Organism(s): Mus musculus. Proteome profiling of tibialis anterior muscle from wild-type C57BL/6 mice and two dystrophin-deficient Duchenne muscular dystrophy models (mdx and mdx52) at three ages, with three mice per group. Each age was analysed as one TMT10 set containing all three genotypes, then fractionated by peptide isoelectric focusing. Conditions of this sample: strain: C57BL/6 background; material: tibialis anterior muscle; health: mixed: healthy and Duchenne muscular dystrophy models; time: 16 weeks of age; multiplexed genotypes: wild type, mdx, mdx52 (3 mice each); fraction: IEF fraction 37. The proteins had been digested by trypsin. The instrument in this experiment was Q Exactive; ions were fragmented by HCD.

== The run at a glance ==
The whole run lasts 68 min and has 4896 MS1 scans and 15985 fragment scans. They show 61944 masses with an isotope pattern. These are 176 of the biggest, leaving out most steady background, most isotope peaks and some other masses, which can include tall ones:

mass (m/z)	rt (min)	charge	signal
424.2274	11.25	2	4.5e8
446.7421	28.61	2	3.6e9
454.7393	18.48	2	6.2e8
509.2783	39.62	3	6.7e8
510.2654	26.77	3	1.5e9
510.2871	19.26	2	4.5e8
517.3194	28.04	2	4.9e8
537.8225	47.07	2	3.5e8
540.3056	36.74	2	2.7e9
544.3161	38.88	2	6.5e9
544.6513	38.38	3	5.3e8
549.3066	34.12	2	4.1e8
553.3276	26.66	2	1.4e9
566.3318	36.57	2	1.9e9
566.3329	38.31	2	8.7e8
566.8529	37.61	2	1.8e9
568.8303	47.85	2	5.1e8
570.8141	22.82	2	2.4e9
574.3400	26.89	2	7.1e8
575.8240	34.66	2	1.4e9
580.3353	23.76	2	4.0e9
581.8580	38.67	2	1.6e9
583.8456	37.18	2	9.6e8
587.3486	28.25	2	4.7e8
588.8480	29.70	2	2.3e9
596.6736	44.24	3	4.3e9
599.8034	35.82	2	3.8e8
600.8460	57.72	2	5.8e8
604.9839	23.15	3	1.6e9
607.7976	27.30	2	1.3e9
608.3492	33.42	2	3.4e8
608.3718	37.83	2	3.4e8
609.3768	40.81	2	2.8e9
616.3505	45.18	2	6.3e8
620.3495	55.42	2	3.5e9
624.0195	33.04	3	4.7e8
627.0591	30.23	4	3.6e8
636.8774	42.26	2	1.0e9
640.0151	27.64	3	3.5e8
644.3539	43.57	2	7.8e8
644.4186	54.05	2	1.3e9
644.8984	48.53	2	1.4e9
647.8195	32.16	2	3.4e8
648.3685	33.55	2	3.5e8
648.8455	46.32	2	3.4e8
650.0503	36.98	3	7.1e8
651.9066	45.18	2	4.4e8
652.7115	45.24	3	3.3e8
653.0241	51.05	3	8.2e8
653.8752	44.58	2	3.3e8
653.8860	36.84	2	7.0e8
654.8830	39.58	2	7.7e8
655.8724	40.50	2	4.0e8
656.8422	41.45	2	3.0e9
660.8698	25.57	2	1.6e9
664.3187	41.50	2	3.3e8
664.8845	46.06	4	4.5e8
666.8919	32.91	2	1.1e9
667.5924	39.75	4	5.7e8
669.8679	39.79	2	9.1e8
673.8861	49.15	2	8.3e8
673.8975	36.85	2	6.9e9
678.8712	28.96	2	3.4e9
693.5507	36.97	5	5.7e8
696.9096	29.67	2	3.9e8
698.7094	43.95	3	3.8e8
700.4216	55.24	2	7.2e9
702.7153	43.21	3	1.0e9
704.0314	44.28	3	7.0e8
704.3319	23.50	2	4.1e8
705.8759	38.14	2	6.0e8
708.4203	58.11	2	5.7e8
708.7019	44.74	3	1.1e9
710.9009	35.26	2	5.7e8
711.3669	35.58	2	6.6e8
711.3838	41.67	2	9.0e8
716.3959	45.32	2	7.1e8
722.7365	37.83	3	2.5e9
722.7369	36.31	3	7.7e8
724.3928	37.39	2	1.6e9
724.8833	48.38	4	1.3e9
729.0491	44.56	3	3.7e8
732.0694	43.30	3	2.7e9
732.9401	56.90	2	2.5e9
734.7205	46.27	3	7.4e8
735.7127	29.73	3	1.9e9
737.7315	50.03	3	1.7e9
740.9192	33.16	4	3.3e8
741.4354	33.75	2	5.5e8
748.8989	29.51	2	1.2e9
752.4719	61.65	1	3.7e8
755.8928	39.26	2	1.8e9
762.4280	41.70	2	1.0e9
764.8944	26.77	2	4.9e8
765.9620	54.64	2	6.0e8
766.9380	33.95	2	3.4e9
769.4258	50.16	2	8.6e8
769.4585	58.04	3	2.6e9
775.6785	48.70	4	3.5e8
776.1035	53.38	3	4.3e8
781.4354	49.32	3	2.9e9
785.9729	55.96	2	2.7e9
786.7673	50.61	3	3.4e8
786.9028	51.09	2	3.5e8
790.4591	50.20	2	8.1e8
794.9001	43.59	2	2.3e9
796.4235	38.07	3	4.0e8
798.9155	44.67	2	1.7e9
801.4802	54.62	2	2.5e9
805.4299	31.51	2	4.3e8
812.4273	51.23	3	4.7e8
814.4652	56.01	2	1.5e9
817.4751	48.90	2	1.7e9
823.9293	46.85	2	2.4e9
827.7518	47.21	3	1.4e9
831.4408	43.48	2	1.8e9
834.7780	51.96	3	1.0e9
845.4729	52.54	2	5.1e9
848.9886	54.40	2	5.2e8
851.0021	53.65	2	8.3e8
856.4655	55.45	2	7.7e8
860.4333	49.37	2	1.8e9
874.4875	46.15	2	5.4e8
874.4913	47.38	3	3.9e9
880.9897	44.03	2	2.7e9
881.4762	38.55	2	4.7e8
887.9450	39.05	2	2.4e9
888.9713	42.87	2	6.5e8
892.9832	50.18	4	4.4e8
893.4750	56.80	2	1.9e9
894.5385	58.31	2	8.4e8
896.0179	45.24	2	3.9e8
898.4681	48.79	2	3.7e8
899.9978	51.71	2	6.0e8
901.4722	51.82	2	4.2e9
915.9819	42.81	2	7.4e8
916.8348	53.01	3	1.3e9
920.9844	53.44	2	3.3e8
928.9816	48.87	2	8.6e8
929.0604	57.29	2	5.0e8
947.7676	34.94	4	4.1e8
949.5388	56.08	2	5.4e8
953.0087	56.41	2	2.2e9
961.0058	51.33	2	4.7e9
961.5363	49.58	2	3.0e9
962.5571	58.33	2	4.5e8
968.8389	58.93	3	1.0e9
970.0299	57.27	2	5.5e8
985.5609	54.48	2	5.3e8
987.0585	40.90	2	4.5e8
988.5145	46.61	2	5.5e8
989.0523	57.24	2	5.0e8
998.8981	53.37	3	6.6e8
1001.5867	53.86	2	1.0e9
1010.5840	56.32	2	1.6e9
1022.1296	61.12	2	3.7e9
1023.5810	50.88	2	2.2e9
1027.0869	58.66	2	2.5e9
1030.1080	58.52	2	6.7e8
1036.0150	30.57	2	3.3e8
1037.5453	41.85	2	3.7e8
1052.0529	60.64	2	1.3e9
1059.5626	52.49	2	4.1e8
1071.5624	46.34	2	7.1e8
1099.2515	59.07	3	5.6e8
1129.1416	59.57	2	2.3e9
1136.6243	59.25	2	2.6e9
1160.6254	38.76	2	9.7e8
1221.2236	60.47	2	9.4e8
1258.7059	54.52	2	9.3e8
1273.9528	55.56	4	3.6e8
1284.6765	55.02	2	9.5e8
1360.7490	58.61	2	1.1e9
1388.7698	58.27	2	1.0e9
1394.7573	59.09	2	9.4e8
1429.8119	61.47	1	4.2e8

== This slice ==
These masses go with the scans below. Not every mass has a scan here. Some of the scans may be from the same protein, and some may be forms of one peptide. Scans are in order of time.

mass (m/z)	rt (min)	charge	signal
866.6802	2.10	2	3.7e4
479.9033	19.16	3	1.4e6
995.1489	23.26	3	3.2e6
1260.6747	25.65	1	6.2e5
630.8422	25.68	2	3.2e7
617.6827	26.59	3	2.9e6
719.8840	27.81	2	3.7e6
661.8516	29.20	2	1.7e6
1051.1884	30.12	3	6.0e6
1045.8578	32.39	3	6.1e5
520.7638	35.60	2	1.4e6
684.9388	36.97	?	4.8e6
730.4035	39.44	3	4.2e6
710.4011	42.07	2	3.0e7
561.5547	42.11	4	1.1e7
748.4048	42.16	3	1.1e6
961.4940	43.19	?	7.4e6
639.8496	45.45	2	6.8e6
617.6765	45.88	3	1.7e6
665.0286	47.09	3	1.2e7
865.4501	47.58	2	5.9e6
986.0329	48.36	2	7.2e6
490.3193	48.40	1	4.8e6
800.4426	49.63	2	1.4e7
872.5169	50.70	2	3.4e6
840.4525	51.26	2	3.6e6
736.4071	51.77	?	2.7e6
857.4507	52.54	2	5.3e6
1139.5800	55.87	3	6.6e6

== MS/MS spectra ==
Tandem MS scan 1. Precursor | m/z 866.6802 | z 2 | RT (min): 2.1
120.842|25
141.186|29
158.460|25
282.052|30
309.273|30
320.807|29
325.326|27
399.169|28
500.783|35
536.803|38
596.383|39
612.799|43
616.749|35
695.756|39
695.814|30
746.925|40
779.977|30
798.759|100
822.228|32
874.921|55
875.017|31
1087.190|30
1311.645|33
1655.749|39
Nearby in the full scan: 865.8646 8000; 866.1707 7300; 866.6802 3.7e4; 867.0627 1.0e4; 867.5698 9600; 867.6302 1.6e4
Assigned peaks: nothing assigned
Best candidate: no confident match

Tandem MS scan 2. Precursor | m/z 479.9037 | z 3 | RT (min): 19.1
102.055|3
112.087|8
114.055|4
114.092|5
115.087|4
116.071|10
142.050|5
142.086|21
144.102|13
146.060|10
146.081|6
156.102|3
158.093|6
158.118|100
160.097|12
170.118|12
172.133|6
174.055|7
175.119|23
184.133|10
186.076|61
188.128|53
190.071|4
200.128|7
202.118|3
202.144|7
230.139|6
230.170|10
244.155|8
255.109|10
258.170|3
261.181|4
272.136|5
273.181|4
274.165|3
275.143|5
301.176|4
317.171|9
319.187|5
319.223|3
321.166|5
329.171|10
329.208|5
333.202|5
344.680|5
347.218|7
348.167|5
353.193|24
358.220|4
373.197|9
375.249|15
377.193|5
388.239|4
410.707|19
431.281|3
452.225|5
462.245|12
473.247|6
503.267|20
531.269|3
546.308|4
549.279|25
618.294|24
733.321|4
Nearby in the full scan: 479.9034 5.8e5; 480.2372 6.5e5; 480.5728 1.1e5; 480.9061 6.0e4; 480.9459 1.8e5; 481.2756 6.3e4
Assigned peaks: 112.087 is imm R-17 | 158.093 is y1-17 | 175.119 is y1 | 230.170 is whole tag | 275.143 is y4^2 | 344.680 is y5-17^2 | 348.167 is y2-17 | 353.193 is y5^2 | 388.239 is b2 | 410.707 is y6^2 | 452.225 is y3 | 503.267 is b3 | 531.269 is y4-18 | 549.279 is y4 | 618.294 is b4 | 733.321 is b5
Best candidate: (tmt)-GTDDDRPSW(kyn)R
Assignment confidence: probable
Close rivals: -
Source protein: Eukaryotic translation initiation factor 3 subunit A (Eif3a, P23116)

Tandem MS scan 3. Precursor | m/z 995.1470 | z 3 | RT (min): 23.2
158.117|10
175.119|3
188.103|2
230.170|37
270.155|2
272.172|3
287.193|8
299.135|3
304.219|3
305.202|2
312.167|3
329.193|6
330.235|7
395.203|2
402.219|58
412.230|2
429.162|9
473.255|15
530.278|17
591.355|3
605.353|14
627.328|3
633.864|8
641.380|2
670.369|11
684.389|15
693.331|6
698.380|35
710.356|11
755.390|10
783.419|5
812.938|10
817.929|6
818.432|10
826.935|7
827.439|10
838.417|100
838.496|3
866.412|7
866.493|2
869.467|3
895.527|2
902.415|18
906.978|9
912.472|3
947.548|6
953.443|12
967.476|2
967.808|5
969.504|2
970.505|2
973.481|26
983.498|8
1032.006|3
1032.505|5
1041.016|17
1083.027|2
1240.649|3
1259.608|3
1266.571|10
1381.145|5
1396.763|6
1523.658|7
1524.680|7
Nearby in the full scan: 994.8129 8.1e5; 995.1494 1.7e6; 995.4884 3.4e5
Assigned peaks: nothing assigned
Best candidate: unknown

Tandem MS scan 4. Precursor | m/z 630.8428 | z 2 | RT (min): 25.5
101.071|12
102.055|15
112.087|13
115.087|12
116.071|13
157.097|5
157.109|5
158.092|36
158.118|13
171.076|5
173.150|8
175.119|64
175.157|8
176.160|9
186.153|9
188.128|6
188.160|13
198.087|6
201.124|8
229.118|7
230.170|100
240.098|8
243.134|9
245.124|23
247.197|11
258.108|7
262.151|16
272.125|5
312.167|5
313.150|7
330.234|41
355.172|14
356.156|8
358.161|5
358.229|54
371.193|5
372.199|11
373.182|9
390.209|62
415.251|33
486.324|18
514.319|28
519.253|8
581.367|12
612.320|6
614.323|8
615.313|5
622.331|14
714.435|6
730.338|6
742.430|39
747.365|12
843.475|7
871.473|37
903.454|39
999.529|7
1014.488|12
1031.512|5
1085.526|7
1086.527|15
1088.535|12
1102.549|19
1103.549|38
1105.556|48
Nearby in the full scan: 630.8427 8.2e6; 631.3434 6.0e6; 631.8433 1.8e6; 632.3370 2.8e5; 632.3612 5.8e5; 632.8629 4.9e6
Assigned peaks: 101.071 is imm Q | 102.055 is imm E | 112.087 is imm R-17 | 157.097 is internal GV | 157.109 is y1-18 | 158.092 is y1-17 | 175.119 is y1 | 201.124 is internal DL-28 | 229.118 is internal DL | 230.170 is whole tag | 240.098 is internal EQ-18 | 243.134 is internal LE | 245.124 is y2-17 | 258.108 is internal EQ | 262.151 is y2 | 272.125 is internal GVD | 330.234 is a1 | 358.161 is internal DLE | 358.229 is b1 | 371.193 is internal LEQ | 372.199 is y3-18 | 373.182 is y3-17 | 390.209 is y3 | 415.251 is b2 | 486.324 is a3 | 514.319 is b3 | 519.253 is y4 | 612.320 is b4-17 | 614.323 is y5-18 | 615.313 is y5-17 | 622.331 is precursor-17^2 | 714.435 is a5 | 730.338 is y6-17 | 742.430 is b5 | 747.365 is y6 | 843.475 is a6 | 871.473 is b6 | 903.454 is y8 | 999.529 is b7
Best candidate: (tmt)-QGVDLEQSR
Assignment confidence: secure
Close rivals: -
Source protein: Protein phosphatase 1 regulatory subunit 12B (Ppp1r12b, Q8BG95)

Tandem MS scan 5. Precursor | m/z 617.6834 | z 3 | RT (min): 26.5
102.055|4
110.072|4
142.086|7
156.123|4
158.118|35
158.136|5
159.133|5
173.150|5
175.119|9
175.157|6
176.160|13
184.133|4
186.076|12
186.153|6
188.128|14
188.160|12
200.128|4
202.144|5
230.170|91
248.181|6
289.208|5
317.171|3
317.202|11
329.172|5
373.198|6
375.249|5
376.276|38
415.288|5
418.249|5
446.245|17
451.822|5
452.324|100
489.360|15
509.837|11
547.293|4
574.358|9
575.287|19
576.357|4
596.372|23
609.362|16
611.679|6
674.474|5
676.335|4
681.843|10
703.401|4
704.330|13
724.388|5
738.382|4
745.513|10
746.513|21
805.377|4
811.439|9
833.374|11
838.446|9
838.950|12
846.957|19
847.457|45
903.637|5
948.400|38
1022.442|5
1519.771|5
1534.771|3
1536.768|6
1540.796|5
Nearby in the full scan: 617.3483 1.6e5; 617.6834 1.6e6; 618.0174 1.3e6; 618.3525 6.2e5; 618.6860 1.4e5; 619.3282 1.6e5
Assigned peaks: 102.055 is imm E | 230.170 is whole tag | 289.208 is a1 | 317.202 is b1 | 376.276 is y1 | 418.249 is a2 | 446.245 is b2 | 452.324 is y4^2 | 489.360 is y2 | 509.837 is y5^2 | 547.293 is a3 | 574.358 is y6^2 | 575.287 is b3 | 611.679 is precursor-18^3 | 676.335 is a4 | 681.843 is b8^2 | 703.401 is y8^2 | 704.330 is b4 | 738.382 is b9^2 | 805.377 is a5 | 833.374 is b5 | 903.637 is y4 | 948.400 is b6
Best candidate: (tmt)-SEEEEDGK(tmt)LK(tmt)
Assignment confidence: secure
Close rivals: -
Source protein: DNA topoisomerase 1 (Top1, Q04750)

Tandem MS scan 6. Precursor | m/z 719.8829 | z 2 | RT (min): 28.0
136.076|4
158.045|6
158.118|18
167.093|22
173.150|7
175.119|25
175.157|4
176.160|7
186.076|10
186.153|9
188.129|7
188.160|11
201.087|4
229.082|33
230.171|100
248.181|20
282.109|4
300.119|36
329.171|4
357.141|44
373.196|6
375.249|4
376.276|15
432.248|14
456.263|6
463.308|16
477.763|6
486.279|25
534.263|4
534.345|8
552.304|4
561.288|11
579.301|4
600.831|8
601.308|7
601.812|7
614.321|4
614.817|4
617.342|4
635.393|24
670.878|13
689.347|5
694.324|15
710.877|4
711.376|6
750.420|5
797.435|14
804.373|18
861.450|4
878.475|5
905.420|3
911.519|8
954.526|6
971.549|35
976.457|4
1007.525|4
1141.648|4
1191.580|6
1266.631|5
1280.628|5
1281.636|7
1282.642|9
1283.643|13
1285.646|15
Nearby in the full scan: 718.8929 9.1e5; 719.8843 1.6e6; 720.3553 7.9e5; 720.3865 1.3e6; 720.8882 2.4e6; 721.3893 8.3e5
Assigned peaks: 230.171 is whole tag | 376.276 is y1 | 432.248 is b1 | 463.308 is y2 | 534.345 is y3 | 561.288 is b2 | 635.393 is y4 | 689.347 is b3 | 710.877 is precursor-18^2 | 711.376 is precursor-17^2 | 750.420 is y5 | 804.373 is b4 | 861.450 is y6-17 | 878.475 is y6 | 905.420 is b5 | 976.457 is b6 | 1007.525 is y7
Best candidate: (tmt)-W(ox)EQDTASK(tmt)
Assignment confidence: probable
Close rivals: -
Source protein: Smoothelin-like protein 2 (Smtnl2, Q8CI12)

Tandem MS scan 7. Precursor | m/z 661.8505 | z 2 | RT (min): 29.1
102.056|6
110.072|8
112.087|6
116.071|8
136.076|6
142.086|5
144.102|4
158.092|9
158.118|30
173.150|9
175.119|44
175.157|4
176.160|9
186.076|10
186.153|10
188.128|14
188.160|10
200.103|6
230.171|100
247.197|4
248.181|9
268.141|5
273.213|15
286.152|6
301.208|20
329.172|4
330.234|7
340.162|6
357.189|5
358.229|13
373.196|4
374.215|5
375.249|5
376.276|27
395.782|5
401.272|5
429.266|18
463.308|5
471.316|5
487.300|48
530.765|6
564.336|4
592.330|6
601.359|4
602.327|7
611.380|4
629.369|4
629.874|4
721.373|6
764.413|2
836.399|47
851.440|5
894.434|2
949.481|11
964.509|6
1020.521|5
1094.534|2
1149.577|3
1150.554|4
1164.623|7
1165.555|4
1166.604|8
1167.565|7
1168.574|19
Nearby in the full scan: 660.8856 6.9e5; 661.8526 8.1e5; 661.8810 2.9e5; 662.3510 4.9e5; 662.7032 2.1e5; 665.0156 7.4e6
Assigned peaks: 102.056 is imm E | 112.087 is imm R-17 | 136.076 is imm Y | 158.092 is y1-17 | 175.119 is y1 | 230.171 is whole tag | 273.213 is a1 | 286.152 is y2-17 | 301.208 is b1 | 357.189 is y3-17 | 374.215 is y3 | 401.272 is a2 | 429.266 is b2 | 487.300 is y4 | 564.336 is a3 | 592.330 is b3 | 602.327 is y5 | 721.373 is b4 | 836.399 is b5 | 894.434 is y7 | 949.481 is b6 | 1020.521 is b7
Best candidate: (tmt)-AQYEDIAQR
Assignment confidence: secure
Close rivals: -
Source protein: Keratin, type II cytoskeletal 6A (Krt6a, P50446) (or a close relative), a common contaminant

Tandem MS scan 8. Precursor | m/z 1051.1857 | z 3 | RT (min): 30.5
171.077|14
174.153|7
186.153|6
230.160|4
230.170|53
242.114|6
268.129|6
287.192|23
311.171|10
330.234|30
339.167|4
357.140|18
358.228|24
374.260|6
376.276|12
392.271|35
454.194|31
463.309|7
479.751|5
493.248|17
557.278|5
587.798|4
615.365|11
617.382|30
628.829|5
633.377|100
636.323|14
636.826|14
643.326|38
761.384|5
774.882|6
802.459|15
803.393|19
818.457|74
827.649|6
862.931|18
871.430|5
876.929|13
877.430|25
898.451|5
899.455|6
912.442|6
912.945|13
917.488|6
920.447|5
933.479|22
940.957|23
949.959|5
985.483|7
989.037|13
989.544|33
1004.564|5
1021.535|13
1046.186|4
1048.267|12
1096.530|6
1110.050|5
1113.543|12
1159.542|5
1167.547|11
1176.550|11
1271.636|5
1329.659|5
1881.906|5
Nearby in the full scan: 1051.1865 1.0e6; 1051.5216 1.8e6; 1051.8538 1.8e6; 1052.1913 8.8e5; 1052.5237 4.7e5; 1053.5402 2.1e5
Assigned peaks: 230.170 is whole tag | 242.114 is internal AP(ox)G | 268.129 is internal GPP(ox) | 287.192 is b1 | 330.234 is a2 | 339.167 is internal AGPP(ox) | 357.140 is internal AP(ox)GD | 358.228 is b2 | 376.276 is y1 | 493.248 is b8^2 | 557.278 is b10^2 | 617.382 is y4 | 636.323 is y11^2 | 636.826 is y11^2 M+1 | 643.326 is b5 | 774.882 is b15^2 | 802.459 is y6 | 803.393 is b16^2 | 876.929 is b17^2 | 877.430 is y17-18^2 | 912.442 is b18^2 | 912.945 is b18^2 M+1 | 917.488 is y7 | 940.957 is b19^2 | 985.483 is b8 | 1096.530 is b10-17 | 1113.543 is b10 | 1271.636 is y11
Best candidate: (tmt)-GAP(ox)GDRGEAGPP(ox)GPAGFAGP(ox)P(ox)GADGQP(ox)GAK(tmt)
Assignment confidence: outside chance
Close rivals: -
Source protein: Collagen alpha-1(I) chain (Col1a1, P11087), if the peptide is right

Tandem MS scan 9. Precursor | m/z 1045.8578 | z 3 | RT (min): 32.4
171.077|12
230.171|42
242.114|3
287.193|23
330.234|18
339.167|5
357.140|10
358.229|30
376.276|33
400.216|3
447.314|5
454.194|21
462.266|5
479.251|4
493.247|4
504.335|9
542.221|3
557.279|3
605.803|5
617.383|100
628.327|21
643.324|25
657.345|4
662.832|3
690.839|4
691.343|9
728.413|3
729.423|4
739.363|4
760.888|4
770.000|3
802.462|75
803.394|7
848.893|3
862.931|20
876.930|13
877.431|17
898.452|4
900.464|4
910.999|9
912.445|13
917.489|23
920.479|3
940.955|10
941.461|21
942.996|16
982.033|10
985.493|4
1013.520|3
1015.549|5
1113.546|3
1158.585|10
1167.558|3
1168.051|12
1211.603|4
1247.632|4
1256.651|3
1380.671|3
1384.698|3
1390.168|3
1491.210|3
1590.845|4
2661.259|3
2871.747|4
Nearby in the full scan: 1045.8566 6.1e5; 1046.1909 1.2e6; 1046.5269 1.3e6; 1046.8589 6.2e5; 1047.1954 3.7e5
Assigned peaks: 171.077 is internal P(ox)G | 230.171 is whole tag | 242.114 is internal QP(ox) | 287.193 is b1 | 330.234 is a2 | 339.167 is internal AGPP(ox) | 357.140 is internal AP(ox)GD | 358.229 is b2 | 376.276 is y1 | 400.216 is b6^2 | 447.314 is y2 | 454.194 is internal PP(ox)GAD | 493.247 is b8^2 | 504.335 is y3 | 542.221 is internal P(ox)GADGQ | 557.279 is b10^2 | 605.803 is b11^2 | 617.383 is y4 | 628.327 is y11^2 | 643.324 is b5 | 690.839 is b13^2 | 728.413 is y5-17 | 739.363 is b14^2 | 802.462 is y6 | 803.394 is b16^2 | 876.930 is b17^2 | 877.431 is b17^2 M+1 | 898.452 is y18-17^2 | 900.464 is y7-17 | 912.445 is b18^2 | 917.489 is y7 | 940.955 is b19^2 | 941.461 is b19^2 M+1 | 985.493 is b8 | 1113.546 is b10 | 1158.585 is y10 | 1167.558 is b24^2 | 1380.671 is b13
Best candidate: (tmt)-GAP(ox)GDRGEAGPP(ox)GPAGFAGPP(ox)GADGQP(ox)GAK(tmt)
Assignment confidence: favoured
Close rivals: -
Source protein: Collagen alpha-1(I) chain (Col1a1, P11087), if the peptide is right

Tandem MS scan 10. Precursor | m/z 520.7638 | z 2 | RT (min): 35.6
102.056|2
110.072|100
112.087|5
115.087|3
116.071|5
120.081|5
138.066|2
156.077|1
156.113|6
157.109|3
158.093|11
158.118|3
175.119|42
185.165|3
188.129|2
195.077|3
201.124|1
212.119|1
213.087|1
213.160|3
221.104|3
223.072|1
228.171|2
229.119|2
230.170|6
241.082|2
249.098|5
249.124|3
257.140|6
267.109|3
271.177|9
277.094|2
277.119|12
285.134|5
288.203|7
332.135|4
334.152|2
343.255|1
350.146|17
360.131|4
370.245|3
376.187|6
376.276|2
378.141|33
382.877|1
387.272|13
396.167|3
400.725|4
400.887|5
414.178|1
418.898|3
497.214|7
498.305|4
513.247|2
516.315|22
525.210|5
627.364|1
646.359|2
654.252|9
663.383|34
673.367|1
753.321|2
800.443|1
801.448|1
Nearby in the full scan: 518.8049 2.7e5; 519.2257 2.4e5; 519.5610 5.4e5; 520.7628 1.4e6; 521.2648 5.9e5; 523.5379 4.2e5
Assigned peaks: nothing assigned
Best candidate: no peptide assigned

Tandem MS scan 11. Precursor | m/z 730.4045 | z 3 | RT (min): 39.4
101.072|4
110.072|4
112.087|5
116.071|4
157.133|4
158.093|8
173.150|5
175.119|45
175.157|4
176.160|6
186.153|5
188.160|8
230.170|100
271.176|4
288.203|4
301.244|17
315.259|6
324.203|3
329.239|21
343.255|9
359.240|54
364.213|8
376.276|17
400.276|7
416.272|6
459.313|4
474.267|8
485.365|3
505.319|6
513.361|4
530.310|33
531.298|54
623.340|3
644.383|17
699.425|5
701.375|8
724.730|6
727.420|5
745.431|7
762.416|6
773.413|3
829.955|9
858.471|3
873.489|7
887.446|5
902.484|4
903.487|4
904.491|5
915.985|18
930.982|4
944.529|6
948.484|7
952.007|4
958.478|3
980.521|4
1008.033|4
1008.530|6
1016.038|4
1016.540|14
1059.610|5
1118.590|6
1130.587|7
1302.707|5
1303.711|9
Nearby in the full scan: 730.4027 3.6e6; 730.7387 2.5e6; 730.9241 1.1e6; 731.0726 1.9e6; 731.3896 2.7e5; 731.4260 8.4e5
Assigned peaks: 101.072 is imm Q | 112.087 is imm R-17 | 158.093 is y1-17 | 175.119 is y1 | 230.170 is whole tag | 271.176 is y2-17 | 288.203 is y2 | 301.244 is a1 | 329.239 is b1 | 359.240 is y3 | 416.272 is b2 | 474.267 is y4 | 530.310 is y7^2 | 531.298 is b3 | 623.340 is y9^2 | 644.383 is b4 | 701.375 is internal N(deam)K(tmt)NN | 724.730 is precursor-17^3 | 727.420 is b5-18 | 745.431 is b5 | 773.413 is y12^2 | 829.955 is y13^2 | 858.471 is b12^2 | 873.489 is b6 | 915.985 is b13^2 | 930.982 is y15^2 | 944.529 is b7 | 1059.610 is y7 | 1130.587 is b9
Best candidate: (tmt)-VSDLTQAAN(deam)K(tmt)NNDALR
Assignment confidence: secure
Close rivals: -
Source protein: Desmin (Des, P31001)

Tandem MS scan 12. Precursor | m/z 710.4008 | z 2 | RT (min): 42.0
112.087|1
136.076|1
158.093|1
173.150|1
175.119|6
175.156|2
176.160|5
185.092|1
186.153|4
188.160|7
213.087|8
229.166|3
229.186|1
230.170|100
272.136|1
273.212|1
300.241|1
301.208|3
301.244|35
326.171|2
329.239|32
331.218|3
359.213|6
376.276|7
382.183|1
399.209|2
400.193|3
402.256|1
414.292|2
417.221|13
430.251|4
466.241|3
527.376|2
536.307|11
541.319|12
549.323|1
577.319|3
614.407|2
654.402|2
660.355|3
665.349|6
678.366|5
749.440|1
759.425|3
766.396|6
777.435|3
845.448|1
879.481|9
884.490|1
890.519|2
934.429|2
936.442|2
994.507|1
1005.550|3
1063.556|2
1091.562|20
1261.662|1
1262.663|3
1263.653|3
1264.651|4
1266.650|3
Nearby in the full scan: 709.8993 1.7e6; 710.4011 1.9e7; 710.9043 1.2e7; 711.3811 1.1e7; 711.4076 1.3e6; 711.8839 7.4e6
Assigned peaks: 230.170 is whole tag | 301.244 is a1 | 326.171 is internal PDI | 329.239 is b1 | 376.276 is y1 | 536.307 is y2 | 541.319 is b3 | 654.402 is b4 | 665.349 is y3 | 766.396 is y4 | 879.481 is y5 | 884.490 is b6 | 994.507 is y6 | 1091.562 is y7
Best candidate: (tmt)-VPDITEC(cam)K(tmt)
Assignment confidence: secure
Close rivals: -
Source protein: NADH dehydrogenase [ubiquinone] 1 beta subcomplex subunit 10 (Ndufb10, Q9DCS9)

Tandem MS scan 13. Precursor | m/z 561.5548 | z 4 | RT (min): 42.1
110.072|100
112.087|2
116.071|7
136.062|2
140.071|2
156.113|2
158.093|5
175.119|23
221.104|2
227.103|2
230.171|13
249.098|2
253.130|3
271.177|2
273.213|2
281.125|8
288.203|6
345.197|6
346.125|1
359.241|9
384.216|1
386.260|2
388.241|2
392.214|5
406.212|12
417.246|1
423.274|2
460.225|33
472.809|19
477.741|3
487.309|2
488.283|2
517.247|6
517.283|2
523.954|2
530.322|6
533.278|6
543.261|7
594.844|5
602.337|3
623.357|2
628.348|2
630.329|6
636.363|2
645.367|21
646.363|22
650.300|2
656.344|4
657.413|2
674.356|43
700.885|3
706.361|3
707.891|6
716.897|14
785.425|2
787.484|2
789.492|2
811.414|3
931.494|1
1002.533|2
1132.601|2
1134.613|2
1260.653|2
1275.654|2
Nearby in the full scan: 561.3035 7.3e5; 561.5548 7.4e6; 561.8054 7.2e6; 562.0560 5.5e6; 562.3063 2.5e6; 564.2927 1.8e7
Assigned peaks: 110.072 is imm H | 112.087 is imm R-17 | 158.093 is y1-17 | 175.119 is y1 | 230.171 is whole tag | 253.130 is internal HE(me)-28 | 271.177 is y2-17 | 281.125 is internal HE(me) | 288.203 is y2 | 345.197 is b1 | 346.125 is internal TED | 359.241 is y3 | 406.212 is b5^2 | 423.274 is y5^2 | 460.225 is b2 | 472.809 is y6^2 | 477.741 is b6^2 | 487.309 is internal K(tmt)E | 488.283 is y4 | 523.954 is y11^3 | 530.322 is y7^2 | 533.278 is a3 | 543.261 is b3-18 | 594.844 is y8^2 | 636.363 is y9-18^2 | 645.367 is y9^2 | 646.363 is a4 | 650.300 is b9^2 | 656.344 is b4-18 | 657.413 is internal VK(tmt)EA | 674.356 is b4 | 707.891 is y10-18^2 | 716.897 is y10^2 | 785.425 is y11^2 | 811.414 is b5
Best candidate: (tmt)-DDTLHE(me)TEDVK(tmt)EAIR
Assignment confidence: probable
Close rivals: -
Source protein: Cytochrome b-c1 complex subunit 7 (Uqcrb, Q9D855)

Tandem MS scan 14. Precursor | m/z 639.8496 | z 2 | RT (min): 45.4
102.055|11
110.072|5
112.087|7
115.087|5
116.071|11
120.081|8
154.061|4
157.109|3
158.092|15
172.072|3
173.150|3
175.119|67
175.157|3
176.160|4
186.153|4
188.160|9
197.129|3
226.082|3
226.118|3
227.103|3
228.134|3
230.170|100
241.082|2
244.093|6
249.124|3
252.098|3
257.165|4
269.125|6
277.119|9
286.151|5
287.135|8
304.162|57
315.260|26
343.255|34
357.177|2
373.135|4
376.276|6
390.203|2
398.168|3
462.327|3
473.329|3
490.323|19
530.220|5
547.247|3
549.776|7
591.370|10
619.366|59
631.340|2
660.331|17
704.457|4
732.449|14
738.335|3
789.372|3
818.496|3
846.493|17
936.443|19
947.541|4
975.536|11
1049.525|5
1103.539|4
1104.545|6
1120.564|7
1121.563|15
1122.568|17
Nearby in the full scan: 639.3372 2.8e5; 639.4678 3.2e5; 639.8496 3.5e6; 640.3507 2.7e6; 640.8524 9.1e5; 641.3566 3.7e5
Assigned peaks: 102.055 is imm E | 112.087 is imm R-17 | 120.081 is imm F | 157.109 is y1-18 | 158.092 is y1-17 | 175.119 is y1 | 226.082 is internal NE-18 | 228.134 is internal IN | 230.170 is whole tag | 244.093 is internal NE | 249.124 is internal FE-28 | 277.119 is internal FE | 286.151 is y2-18 | 287.135 is y2-17 | 304.162 is y2 | 315.260 is a1 | 343.255 is b1 | 357.177 is internal EIN | 373.135 is internal NEE | 390.203 is internal FEI | 462.327 is a2 | 490.323 is b2 | 530.220 is y4-17 | 547.247 is y4 | 591.370 is a3 | 619.366 is b3 | 631.340 is precursor-17^2 | 660.331 is y5 | 704.457 is a4 | 732.449 is b4 | 789.372 is y6 | 818.496 is a5 | 846.493 is b5 | 936.443 is y7 | 947.541 is a6 | 975.536 is b6
Best candidate: (tmt)-IFEINEER
Assignment confidence: secure
Close rivals: -
Source protein: Melanoma inhibitory activity protein 2 (Mia2, Q91ZV0)

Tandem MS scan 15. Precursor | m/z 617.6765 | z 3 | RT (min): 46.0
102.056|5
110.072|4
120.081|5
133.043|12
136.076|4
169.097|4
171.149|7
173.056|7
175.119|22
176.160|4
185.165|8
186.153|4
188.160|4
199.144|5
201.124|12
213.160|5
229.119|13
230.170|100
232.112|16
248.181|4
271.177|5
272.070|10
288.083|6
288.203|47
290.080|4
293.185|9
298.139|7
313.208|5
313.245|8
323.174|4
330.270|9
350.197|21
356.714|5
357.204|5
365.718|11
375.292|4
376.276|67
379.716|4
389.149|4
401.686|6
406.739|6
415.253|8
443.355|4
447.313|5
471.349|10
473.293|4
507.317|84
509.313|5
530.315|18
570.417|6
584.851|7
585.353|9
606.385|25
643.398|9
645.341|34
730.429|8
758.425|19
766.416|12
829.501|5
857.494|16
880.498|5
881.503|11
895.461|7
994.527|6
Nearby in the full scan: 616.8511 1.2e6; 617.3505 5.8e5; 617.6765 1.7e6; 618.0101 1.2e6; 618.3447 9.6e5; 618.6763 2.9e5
Assigned peaks: 102.056 is imm E | 133.043 is imm C(cam) | 173.056 is b2 | 230.170 is whole tag | 288.083 is b3 | 323.174 is b4^2 | 376.276 is y1 | 379.716 is b5^2 | 389.149 is internal VEC(cam) | 507.317 is y2 | 530.315 is internal GDK(tmt) | 570.417 is internal K(tmt)LV | 606.385 is y3 | 643.398 is internal GDK(tmt)L | 645.341 is b4 | 730.429 is a5 | 758.425 is b5 | 766.416 is y4 | 829.501 is a6 | 857.494 is b6 | 895.461 is y5 | 994.527 is y6
Best candidate: DGDK(tmt)LVVEC(cam)VMK(tmt)
Assignment confidence: secure
Close rivals: -
Source protein: Fatty acid-binding protein, adipocyte (Fabp4, P04117)

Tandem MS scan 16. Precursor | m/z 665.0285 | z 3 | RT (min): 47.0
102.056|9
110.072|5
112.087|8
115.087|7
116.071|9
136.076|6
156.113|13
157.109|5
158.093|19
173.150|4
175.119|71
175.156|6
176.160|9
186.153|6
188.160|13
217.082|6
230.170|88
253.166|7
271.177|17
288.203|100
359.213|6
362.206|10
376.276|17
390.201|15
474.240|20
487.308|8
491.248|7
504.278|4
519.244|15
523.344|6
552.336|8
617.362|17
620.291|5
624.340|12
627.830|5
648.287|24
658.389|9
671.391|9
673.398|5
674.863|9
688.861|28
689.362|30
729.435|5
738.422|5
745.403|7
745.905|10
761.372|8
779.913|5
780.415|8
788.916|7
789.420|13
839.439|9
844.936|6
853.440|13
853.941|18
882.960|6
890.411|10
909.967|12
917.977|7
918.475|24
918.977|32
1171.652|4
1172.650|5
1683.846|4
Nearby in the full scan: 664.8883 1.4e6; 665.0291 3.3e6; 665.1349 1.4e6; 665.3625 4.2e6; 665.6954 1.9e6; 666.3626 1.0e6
Assigned peaks: 102.056 is imm E | 112.087 is imm R-17 | 157.109 is y1-18 | 158.093 is y1-17 | 175.119 is y1 | 217.082 is internal SE | 230.170 is whole tag | 271.177 is y2-17 | 288.203 is y2 | 362.206 is a1 | 390.201 is b1 | 487.308 is internal EK(tmt) | 491.248 is a2 | 504.278 is y4 | 519.244 is b2 | 552.336 is y7^2 | 617.362 is y5 | 620.291 is a3 | 624.340 is b6^2 | 648.287 is b3 | 673.398 is y9^2 | 688.861 is b7^2 | 689.362 is b7^2 M+1 | 729.435 is internal ELEK(tmt) | 745.403 is b8^2 | 745.905 is b8^2 M+1 | 761.372 is b4 | 779.913 is b9-18^2 | 780.415 is b9-18^2 M+1 | 788.916 is b9^2 | 789.420 is b9^2 M+1 | 853.440 is b10^2 | 853.941 is b10^2 M+1 | 890.411 is b5
Best candidate: (tmt)-C(cam)EELEK(tmt)EISELR
Assignment confidence: secure
Close rivals: -
Source protein: Protein Hook homolog 3 (Hook3, Q8BUK6)

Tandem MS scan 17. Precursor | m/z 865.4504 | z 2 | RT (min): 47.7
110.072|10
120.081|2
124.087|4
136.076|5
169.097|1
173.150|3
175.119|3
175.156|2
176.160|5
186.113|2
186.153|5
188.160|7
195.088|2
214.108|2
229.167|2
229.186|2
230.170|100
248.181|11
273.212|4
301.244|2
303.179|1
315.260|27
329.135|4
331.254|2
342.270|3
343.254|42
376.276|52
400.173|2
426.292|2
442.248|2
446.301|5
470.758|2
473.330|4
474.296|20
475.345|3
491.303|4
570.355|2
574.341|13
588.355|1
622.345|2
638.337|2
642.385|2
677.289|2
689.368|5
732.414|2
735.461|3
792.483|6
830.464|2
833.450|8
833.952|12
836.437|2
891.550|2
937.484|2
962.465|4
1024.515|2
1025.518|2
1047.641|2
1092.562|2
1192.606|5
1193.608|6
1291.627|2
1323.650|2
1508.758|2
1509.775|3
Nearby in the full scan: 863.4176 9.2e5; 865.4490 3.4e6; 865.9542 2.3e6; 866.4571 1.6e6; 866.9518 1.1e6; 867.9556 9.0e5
Assigned peaks: 120.081 is imm F | 230.170 is whole tag | 315.260 is a1 | 343.254 is b1 | 376.276 is y1 | 446.301 is a2 | 474.296 is b2 | 491.303 is y2 | 574.341 is y3-64 | 638.337 is y3 | 642.385 is b4 | 689.368 is y4-64 | 830.464 is b6 | 833.450 is precursor-64^2 | 833.952 is precursor-64^2 M+1 | 836.437 is y5-64 | 937.484 is y6-64 | 1024.515 is y7-64 | 1025.518 is y7-64 M+1 | 1092.562 is b8 | 1192.606 is y9-64 | 1193.608 is y9-64 M+1 | 1323.650 is y10-64
Best candidate: (tmt)-IMPASTFDM(ox)DK(tmt)
Assignment confidence: secure
Close rivals: -
Source protein: Carnosine N-methyltransferase (Carnmt1, Q80UY1)

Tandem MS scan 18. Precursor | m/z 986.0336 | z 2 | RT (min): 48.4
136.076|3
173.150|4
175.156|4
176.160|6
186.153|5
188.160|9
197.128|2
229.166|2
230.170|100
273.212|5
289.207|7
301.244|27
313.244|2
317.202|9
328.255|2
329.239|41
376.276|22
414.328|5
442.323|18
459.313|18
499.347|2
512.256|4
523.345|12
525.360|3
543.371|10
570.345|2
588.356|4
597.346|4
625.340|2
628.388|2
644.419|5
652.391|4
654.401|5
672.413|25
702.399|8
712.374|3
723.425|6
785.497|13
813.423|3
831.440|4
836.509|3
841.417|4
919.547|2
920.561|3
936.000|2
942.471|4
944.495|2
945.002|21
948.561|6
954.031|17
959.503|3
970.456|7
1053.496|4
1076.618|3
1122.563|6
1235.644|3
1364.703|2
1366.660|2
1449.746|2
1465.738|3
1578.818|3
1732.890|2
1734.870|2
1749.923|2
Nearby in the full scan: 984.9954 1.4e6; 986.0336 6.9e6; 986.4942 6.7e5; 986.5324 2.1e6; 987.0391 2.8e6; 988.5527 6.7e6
Assigned peaks: 136.076 is imm Y | 230.170 is whole tag | 301.244 is a1 | 329.239 is b1 | 376.276 is y1 | 414.328 is a2 | 442.323 is b2 | 459.313 is y2-64 | 512.256 is y6^2 | 525.360 is b3-18 | 543.371 is b3 | 588.356 is y3-64 | 644.419 is a4 | 654.401 is b4-18 | 672.413 is b4 | 702.399 is y4-64 | 785.497 is b5 | 831.440 is y5-64 | 920.561 is a6 | 948.561 is b6 | 954.031 is precursor-64^2 | 959.503 is y6-64 | 1076.618 is b7 | 1122.563 is y7-64 | 1235.644 is y8-64 | 1465.738 is y10-64 | 1578.818 is y11-64
Best candidate: (tmt)-VITELYQENEM(ox)K(tmt)
Assignment confidence: secure
Close rivals: -
Source protein: Melanoma inhibitory activity protein 2 (Mia2, Q91ZV0)

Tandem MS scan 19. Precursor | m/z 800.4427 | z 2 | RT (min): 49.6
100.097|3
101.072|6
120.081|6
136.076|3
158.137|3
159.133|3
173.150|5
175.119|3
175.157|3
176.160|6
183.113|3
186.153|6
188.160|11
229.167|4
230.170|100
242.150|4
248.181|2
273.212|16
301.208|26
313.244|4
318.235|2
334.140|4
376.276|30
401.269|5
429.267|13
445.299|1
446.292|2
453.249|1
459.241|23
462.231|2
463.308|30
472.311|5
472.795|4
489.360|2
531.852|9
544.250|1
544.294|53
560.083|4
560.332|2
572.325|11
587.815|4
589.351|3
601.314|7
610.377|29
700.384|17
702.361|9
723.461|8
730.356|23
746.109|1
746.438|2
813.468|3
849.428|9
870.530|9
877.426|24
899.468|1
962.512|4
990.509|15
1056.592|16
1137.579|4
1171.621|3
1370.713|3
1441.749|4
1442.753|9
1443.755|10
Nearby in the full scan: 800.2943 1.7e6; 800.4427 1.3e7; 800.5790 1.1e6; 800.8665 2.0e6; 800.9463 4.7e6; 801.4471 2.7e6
Assigned peaks: 101.072 is imm Q | 120.081 is imm F | 230.170 is whole tag | 273.212 is a1 | 301.208 is b1 | 334.140 is internal GEF | 376.276 is y1 | 401.269 is a2 | 429.267 is b2 | 445.299 is y2-18 | 463.308 is y2 | 544.294 is b3 | 601.314 is b4 | 610.377 is y3 | 702.361 is a5 | 723.461 is y4 | 730.356 is b5 | 849.428 is a6 | 870.530 is y5 | 877.426 is b6 | 962.512 is a7 | 990.509 is b7 | 1056.592 is y7 | 1137.579 is b8 | 1171.621 is y8
Best candidate: (tmt)-AQDGEFIFSK(tmt)
Assignment confidence: secure
Close rivals: -
Source protein: Prostaglandin F2 receptor negative regulator (Ptgfrn, Q9WV91)

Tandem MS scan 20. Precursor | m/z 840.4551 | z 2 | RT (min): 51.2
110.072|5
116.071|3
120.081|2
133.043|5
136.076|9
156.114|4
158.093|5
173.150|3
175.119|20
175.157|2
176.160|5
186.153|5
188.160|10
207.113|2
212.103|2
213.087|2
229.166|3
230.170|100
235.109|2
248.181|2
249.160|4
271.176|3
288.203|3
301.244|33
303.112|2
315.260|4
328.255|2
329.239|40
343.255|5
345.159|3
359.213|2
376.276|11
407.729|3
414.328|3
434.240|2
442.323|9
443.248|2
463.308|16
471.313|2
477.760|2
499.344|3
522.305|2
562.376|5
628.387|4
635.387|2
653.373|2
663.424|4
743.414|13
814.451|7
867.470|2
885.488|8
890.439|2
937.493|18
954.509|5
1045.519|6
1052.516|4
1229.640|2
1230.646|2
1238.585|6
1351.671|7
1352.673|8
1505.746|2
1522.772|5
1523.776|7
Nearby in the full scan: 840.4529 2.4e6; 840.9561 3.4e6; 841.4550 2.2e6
Assigned peaks: 133.043 is imm C(cam) | 136.076 is imm Y | 158.093 is y1-17 | 175.119 is y1 | 207.113 is internal AY-28 | 230.170 is whole tag | 235.109 is internal AY | 271.176 is y2-17 | 288.203 is y2 | 301.244 is a1 | 303.112 is internal AAC(cam) | 329.239 is b1 | 345.159 is internal AC(cam)I | 414.328 is a2 | 434.240 is y3-17 | 442.323 is b2 | 499.344 is b3 | 522.305 is y4 | 628.387 is b4 | 635.387 is y5 | 743.414 is b5 | 814.451 is b6 | 867.470 is b7-18 | 885.488 is b7 | 937.493 is y8 | 1045.519 is b8 | 1052.516 is y9 | 1229.640 is b10 | 1230.646 is b10 M+1 | 1238.585 is y11 | 1351.671 is y12 | 1352.673 is y12 M+1
Best candidate: (tmt)-VIGEDAAC(cam)IAYIR
Assignment confidence: secure
Close rivals: -
Source protein: calcium/calmodulin-dependent protein kinase (Camk2b, Q5SVJ0) (or a close relative)

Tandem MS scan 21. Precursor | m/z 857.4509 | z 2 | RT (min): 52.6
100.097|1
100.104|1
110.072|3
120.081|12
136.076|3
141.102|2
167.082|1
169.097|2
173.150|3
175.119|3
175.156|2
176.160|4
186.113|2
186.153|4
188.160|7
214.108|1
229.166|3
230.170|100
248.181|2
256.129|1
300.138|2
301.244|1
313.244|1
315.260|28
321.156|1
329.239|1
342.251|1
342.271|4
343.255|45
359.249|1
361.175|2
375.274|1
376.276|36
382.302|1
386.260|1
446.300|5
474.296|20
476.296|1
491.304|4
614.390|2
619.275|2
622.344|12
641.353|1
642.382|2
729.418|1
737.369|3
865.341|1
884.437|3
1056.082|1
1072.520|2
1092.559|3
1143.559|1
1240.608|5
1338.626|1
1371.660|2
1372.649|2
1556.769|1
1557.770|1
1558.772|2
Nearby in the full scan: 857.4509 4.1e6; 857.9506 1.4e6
Compared with scan 17, this peptide measures about 16.00 Da lighter. Shared peaks include that scan's b1, b2, b4, b8, y1 and y2. Moved by the same mass: scan 17's y3 to 622.344.
Assigned peaks: 120.081 is imm F | 141.102 is internal PA-28 | 169.097 is internal PA | 230.170 is whole tag | 256.129 is internal PAS | 300.138 is internal MPA | 315.260 is a1 | 343.255 is b1 | 359.249 is y1-17 | 376.276 is y1 | 446.300 is a2 | 474.296 is b2 | 491.304 is y2 | 614.390 is a4 | 619.275 is internal PASTFD | 622.344 is y3 | 642.382 is b4 | 729.418 is b5 | 737.369 is y4 | 884.437 is y5 | 1072.520 is y7 | 1092.559 is b8 | 1143.559 is y8 | 1240.608 is y9 | 1338.626 is b10 | 1371.660 is y10
Best candidate: (tmt)-IMPASTFDMDK(tmt)
Assignment confidence: secure
Close rivals: -
Source protein: Carnosine N-methyltransferase (Carnmt1, Q80UY1)

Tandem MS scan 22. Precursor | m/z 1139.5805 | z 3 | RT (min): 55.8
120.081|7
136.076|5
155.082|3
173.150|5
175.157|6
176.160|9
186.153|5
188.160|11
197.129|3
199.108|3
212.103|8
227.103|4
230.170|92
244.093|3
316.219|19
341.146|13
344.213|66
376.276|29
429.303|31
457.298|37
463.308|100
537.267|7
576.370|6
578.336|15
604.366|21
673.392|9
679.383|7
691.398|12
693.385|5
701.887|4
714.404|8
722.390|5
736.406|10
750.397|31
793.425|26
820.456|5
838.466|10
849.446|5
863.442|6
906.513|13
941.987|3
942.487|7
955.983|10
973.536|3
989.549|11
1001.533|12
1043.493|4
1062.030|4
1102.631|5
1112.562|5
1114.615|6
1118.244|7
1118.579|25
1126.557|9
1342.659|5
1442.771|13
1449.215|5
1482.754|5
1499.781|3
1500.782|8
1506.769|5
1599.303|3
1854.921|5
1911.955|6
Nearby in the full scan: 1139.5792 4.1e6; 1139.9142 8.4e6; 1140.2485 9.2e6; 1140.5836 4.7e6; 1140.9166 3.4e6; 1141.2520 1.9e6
Assigned peaks: 120.081 is imm F | 136.076 is imm Y | 155.082 is internal PG | 199.108 is internal PE-28 | 212.103 is internal PGG | 227.103 is internal PE | 230.170 is whole tag | 244.093 is internal GGE | 316.219 is a1 | 341.146 is internal PGGE | 344.213 is b1 | 376.276 is y1 | 429.303 is a2 | 457.298 is b2 | 463.308 is y2 | 576.370 is a3 | 578.336 is y3 | 604.366 is b3 | 673.392 is b4-18 | 679.383 is y4 | 691.398 is b4 | 736.406 is y5 | 750.397 is b10^2 | 793.425 is y6 | 820.456 is b5-18 | 838.466 is b5 | 863.442 is b12^2 | 906.513 is y7 | 955.983 is b14^2 | 973.536 is a6 | 989.549 is y8-64 | 1001.533 is b6 | 1102.631 is y9-64 | 1114.615 is b7 | 1118.244 is precursor-64^3 | 1118.579 is precursor-64^3 M+1 | 1442.771 is y13-64 | 1482.754 is b10-17 | 1499.781 is b10 | 1506.769 is y13
Best candidate: (tmt)-NIFSFYLNRDPEGQPGGELM(ox)LGGTDSK(tmt)
Assignment confidence: secure
Close rivals: -
Source protein: Cathepsin D (Ctsd, P18242)

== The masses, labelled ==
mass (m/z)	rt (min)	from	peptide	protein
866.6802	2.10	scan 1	unknown	-
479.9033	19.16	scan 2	(tmt)-GTDDDRPSW(kyn)R	Eif3a
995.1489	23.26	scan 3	unknown	-
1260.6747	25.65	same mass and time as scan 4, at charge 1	(tmt)-QGVDLEQSR	Ppp1r12b
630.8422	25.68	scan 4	(tmt)-QGVDLEQSR	Ppp1r12b
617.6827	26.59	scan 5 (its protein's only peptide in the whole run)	(tmt)-SEEEEDGK(tmt)LK(tmt)	Top1 (rests on one peptide)
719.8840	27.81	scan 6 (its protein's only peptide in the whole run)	(tmt)-W(ox)EQDTASK(tmt)	Smtnl2 (rests on one peptide)
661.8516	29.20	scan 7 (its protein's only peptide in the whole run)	(tmt)-AQYEDIAQR	Krt6a (or a close relative), a contaminant (rests on one peptide)
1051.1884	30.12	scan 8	(tmt)-GAP(ox)GDRGEAGPP(ox)GPAGFAGP(ox)P(ox)GADGQP(ox)GAK(tmt) (only a guess)	Col1a1, if the peptide is right
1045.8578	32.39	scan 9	(tmt)-GAP(ox)GDRGEAGPP(ox)GPAGFAGPP(ox)GADGQP(ox)GAK(tmt) (uncertain)	Col1a1, if the peptide is right
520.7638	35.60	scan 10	unknown	-
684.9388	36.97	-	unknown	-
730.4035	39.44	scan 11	(tmt)-VSDLTQAAN(deam)K(tmt)NNDALR	Des
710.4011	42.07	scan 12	(tmt)-VPDITEC(cam)K(tmt)	Ndufb10
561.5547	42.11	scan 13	(tmt)-DDTLHE(me)TEDVK(tmt)EAIR	Uqcrb
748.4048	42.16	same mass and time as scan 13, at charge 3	(tmt)-DDTLHE(me)TEDVK(tmt)EAIR	Uqcrb
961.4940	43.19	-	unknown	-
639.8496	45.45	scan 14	(tmt)-IFEINEER	Mia2
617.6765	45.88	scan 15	DGDK(tmt)LVVEC(cam)VMK(tmt)	Fabp4
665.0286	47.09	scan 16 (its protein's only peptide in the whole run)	(tmt)-C(cam)EELEK(tmt)EISELR	Hook3 (rests on one peptide)
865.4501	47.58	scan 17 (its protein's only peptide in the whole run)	(tmt)-IMPASTFDM(ox)DK(tmt)	Carnmt1 (rests on one peptide)
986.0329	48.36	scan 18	(tmt)-VITELYQENEM(ox)K(tmt)	Mia2
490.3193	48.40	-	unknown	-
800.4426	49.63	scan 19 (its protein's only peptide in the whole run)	(tmt)-AQDGEFIFSK(tmt)	Ptgfrn (rests on one peptide)
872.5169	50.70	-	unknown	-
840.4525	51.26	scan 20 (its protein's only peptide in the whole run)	(tmt)-VIGEDAAC(cam)IAYIR	Camk2b (or a close relative) (rests on one peptide)
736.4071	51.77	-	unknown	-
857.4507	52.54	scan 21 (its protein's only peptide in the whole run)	(tmt)-IMPASTFDMDK(tmt)	Carnmt1 (rests on one peptide)
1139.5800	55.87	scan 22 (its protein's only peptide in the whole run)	(tmt)-NIFSFYLNRDPEGQPGGELM(ox)LGGTDSK(tmt)	Ctsd (rests on one peptide)

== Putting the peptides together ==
- Scans 14 and 18: 2 peptides of Melanoma inhibitory activity protein 2 (Mia2, Q91ZV0). These scans cover residues 793-800 and 979-990 of its 1396 residues.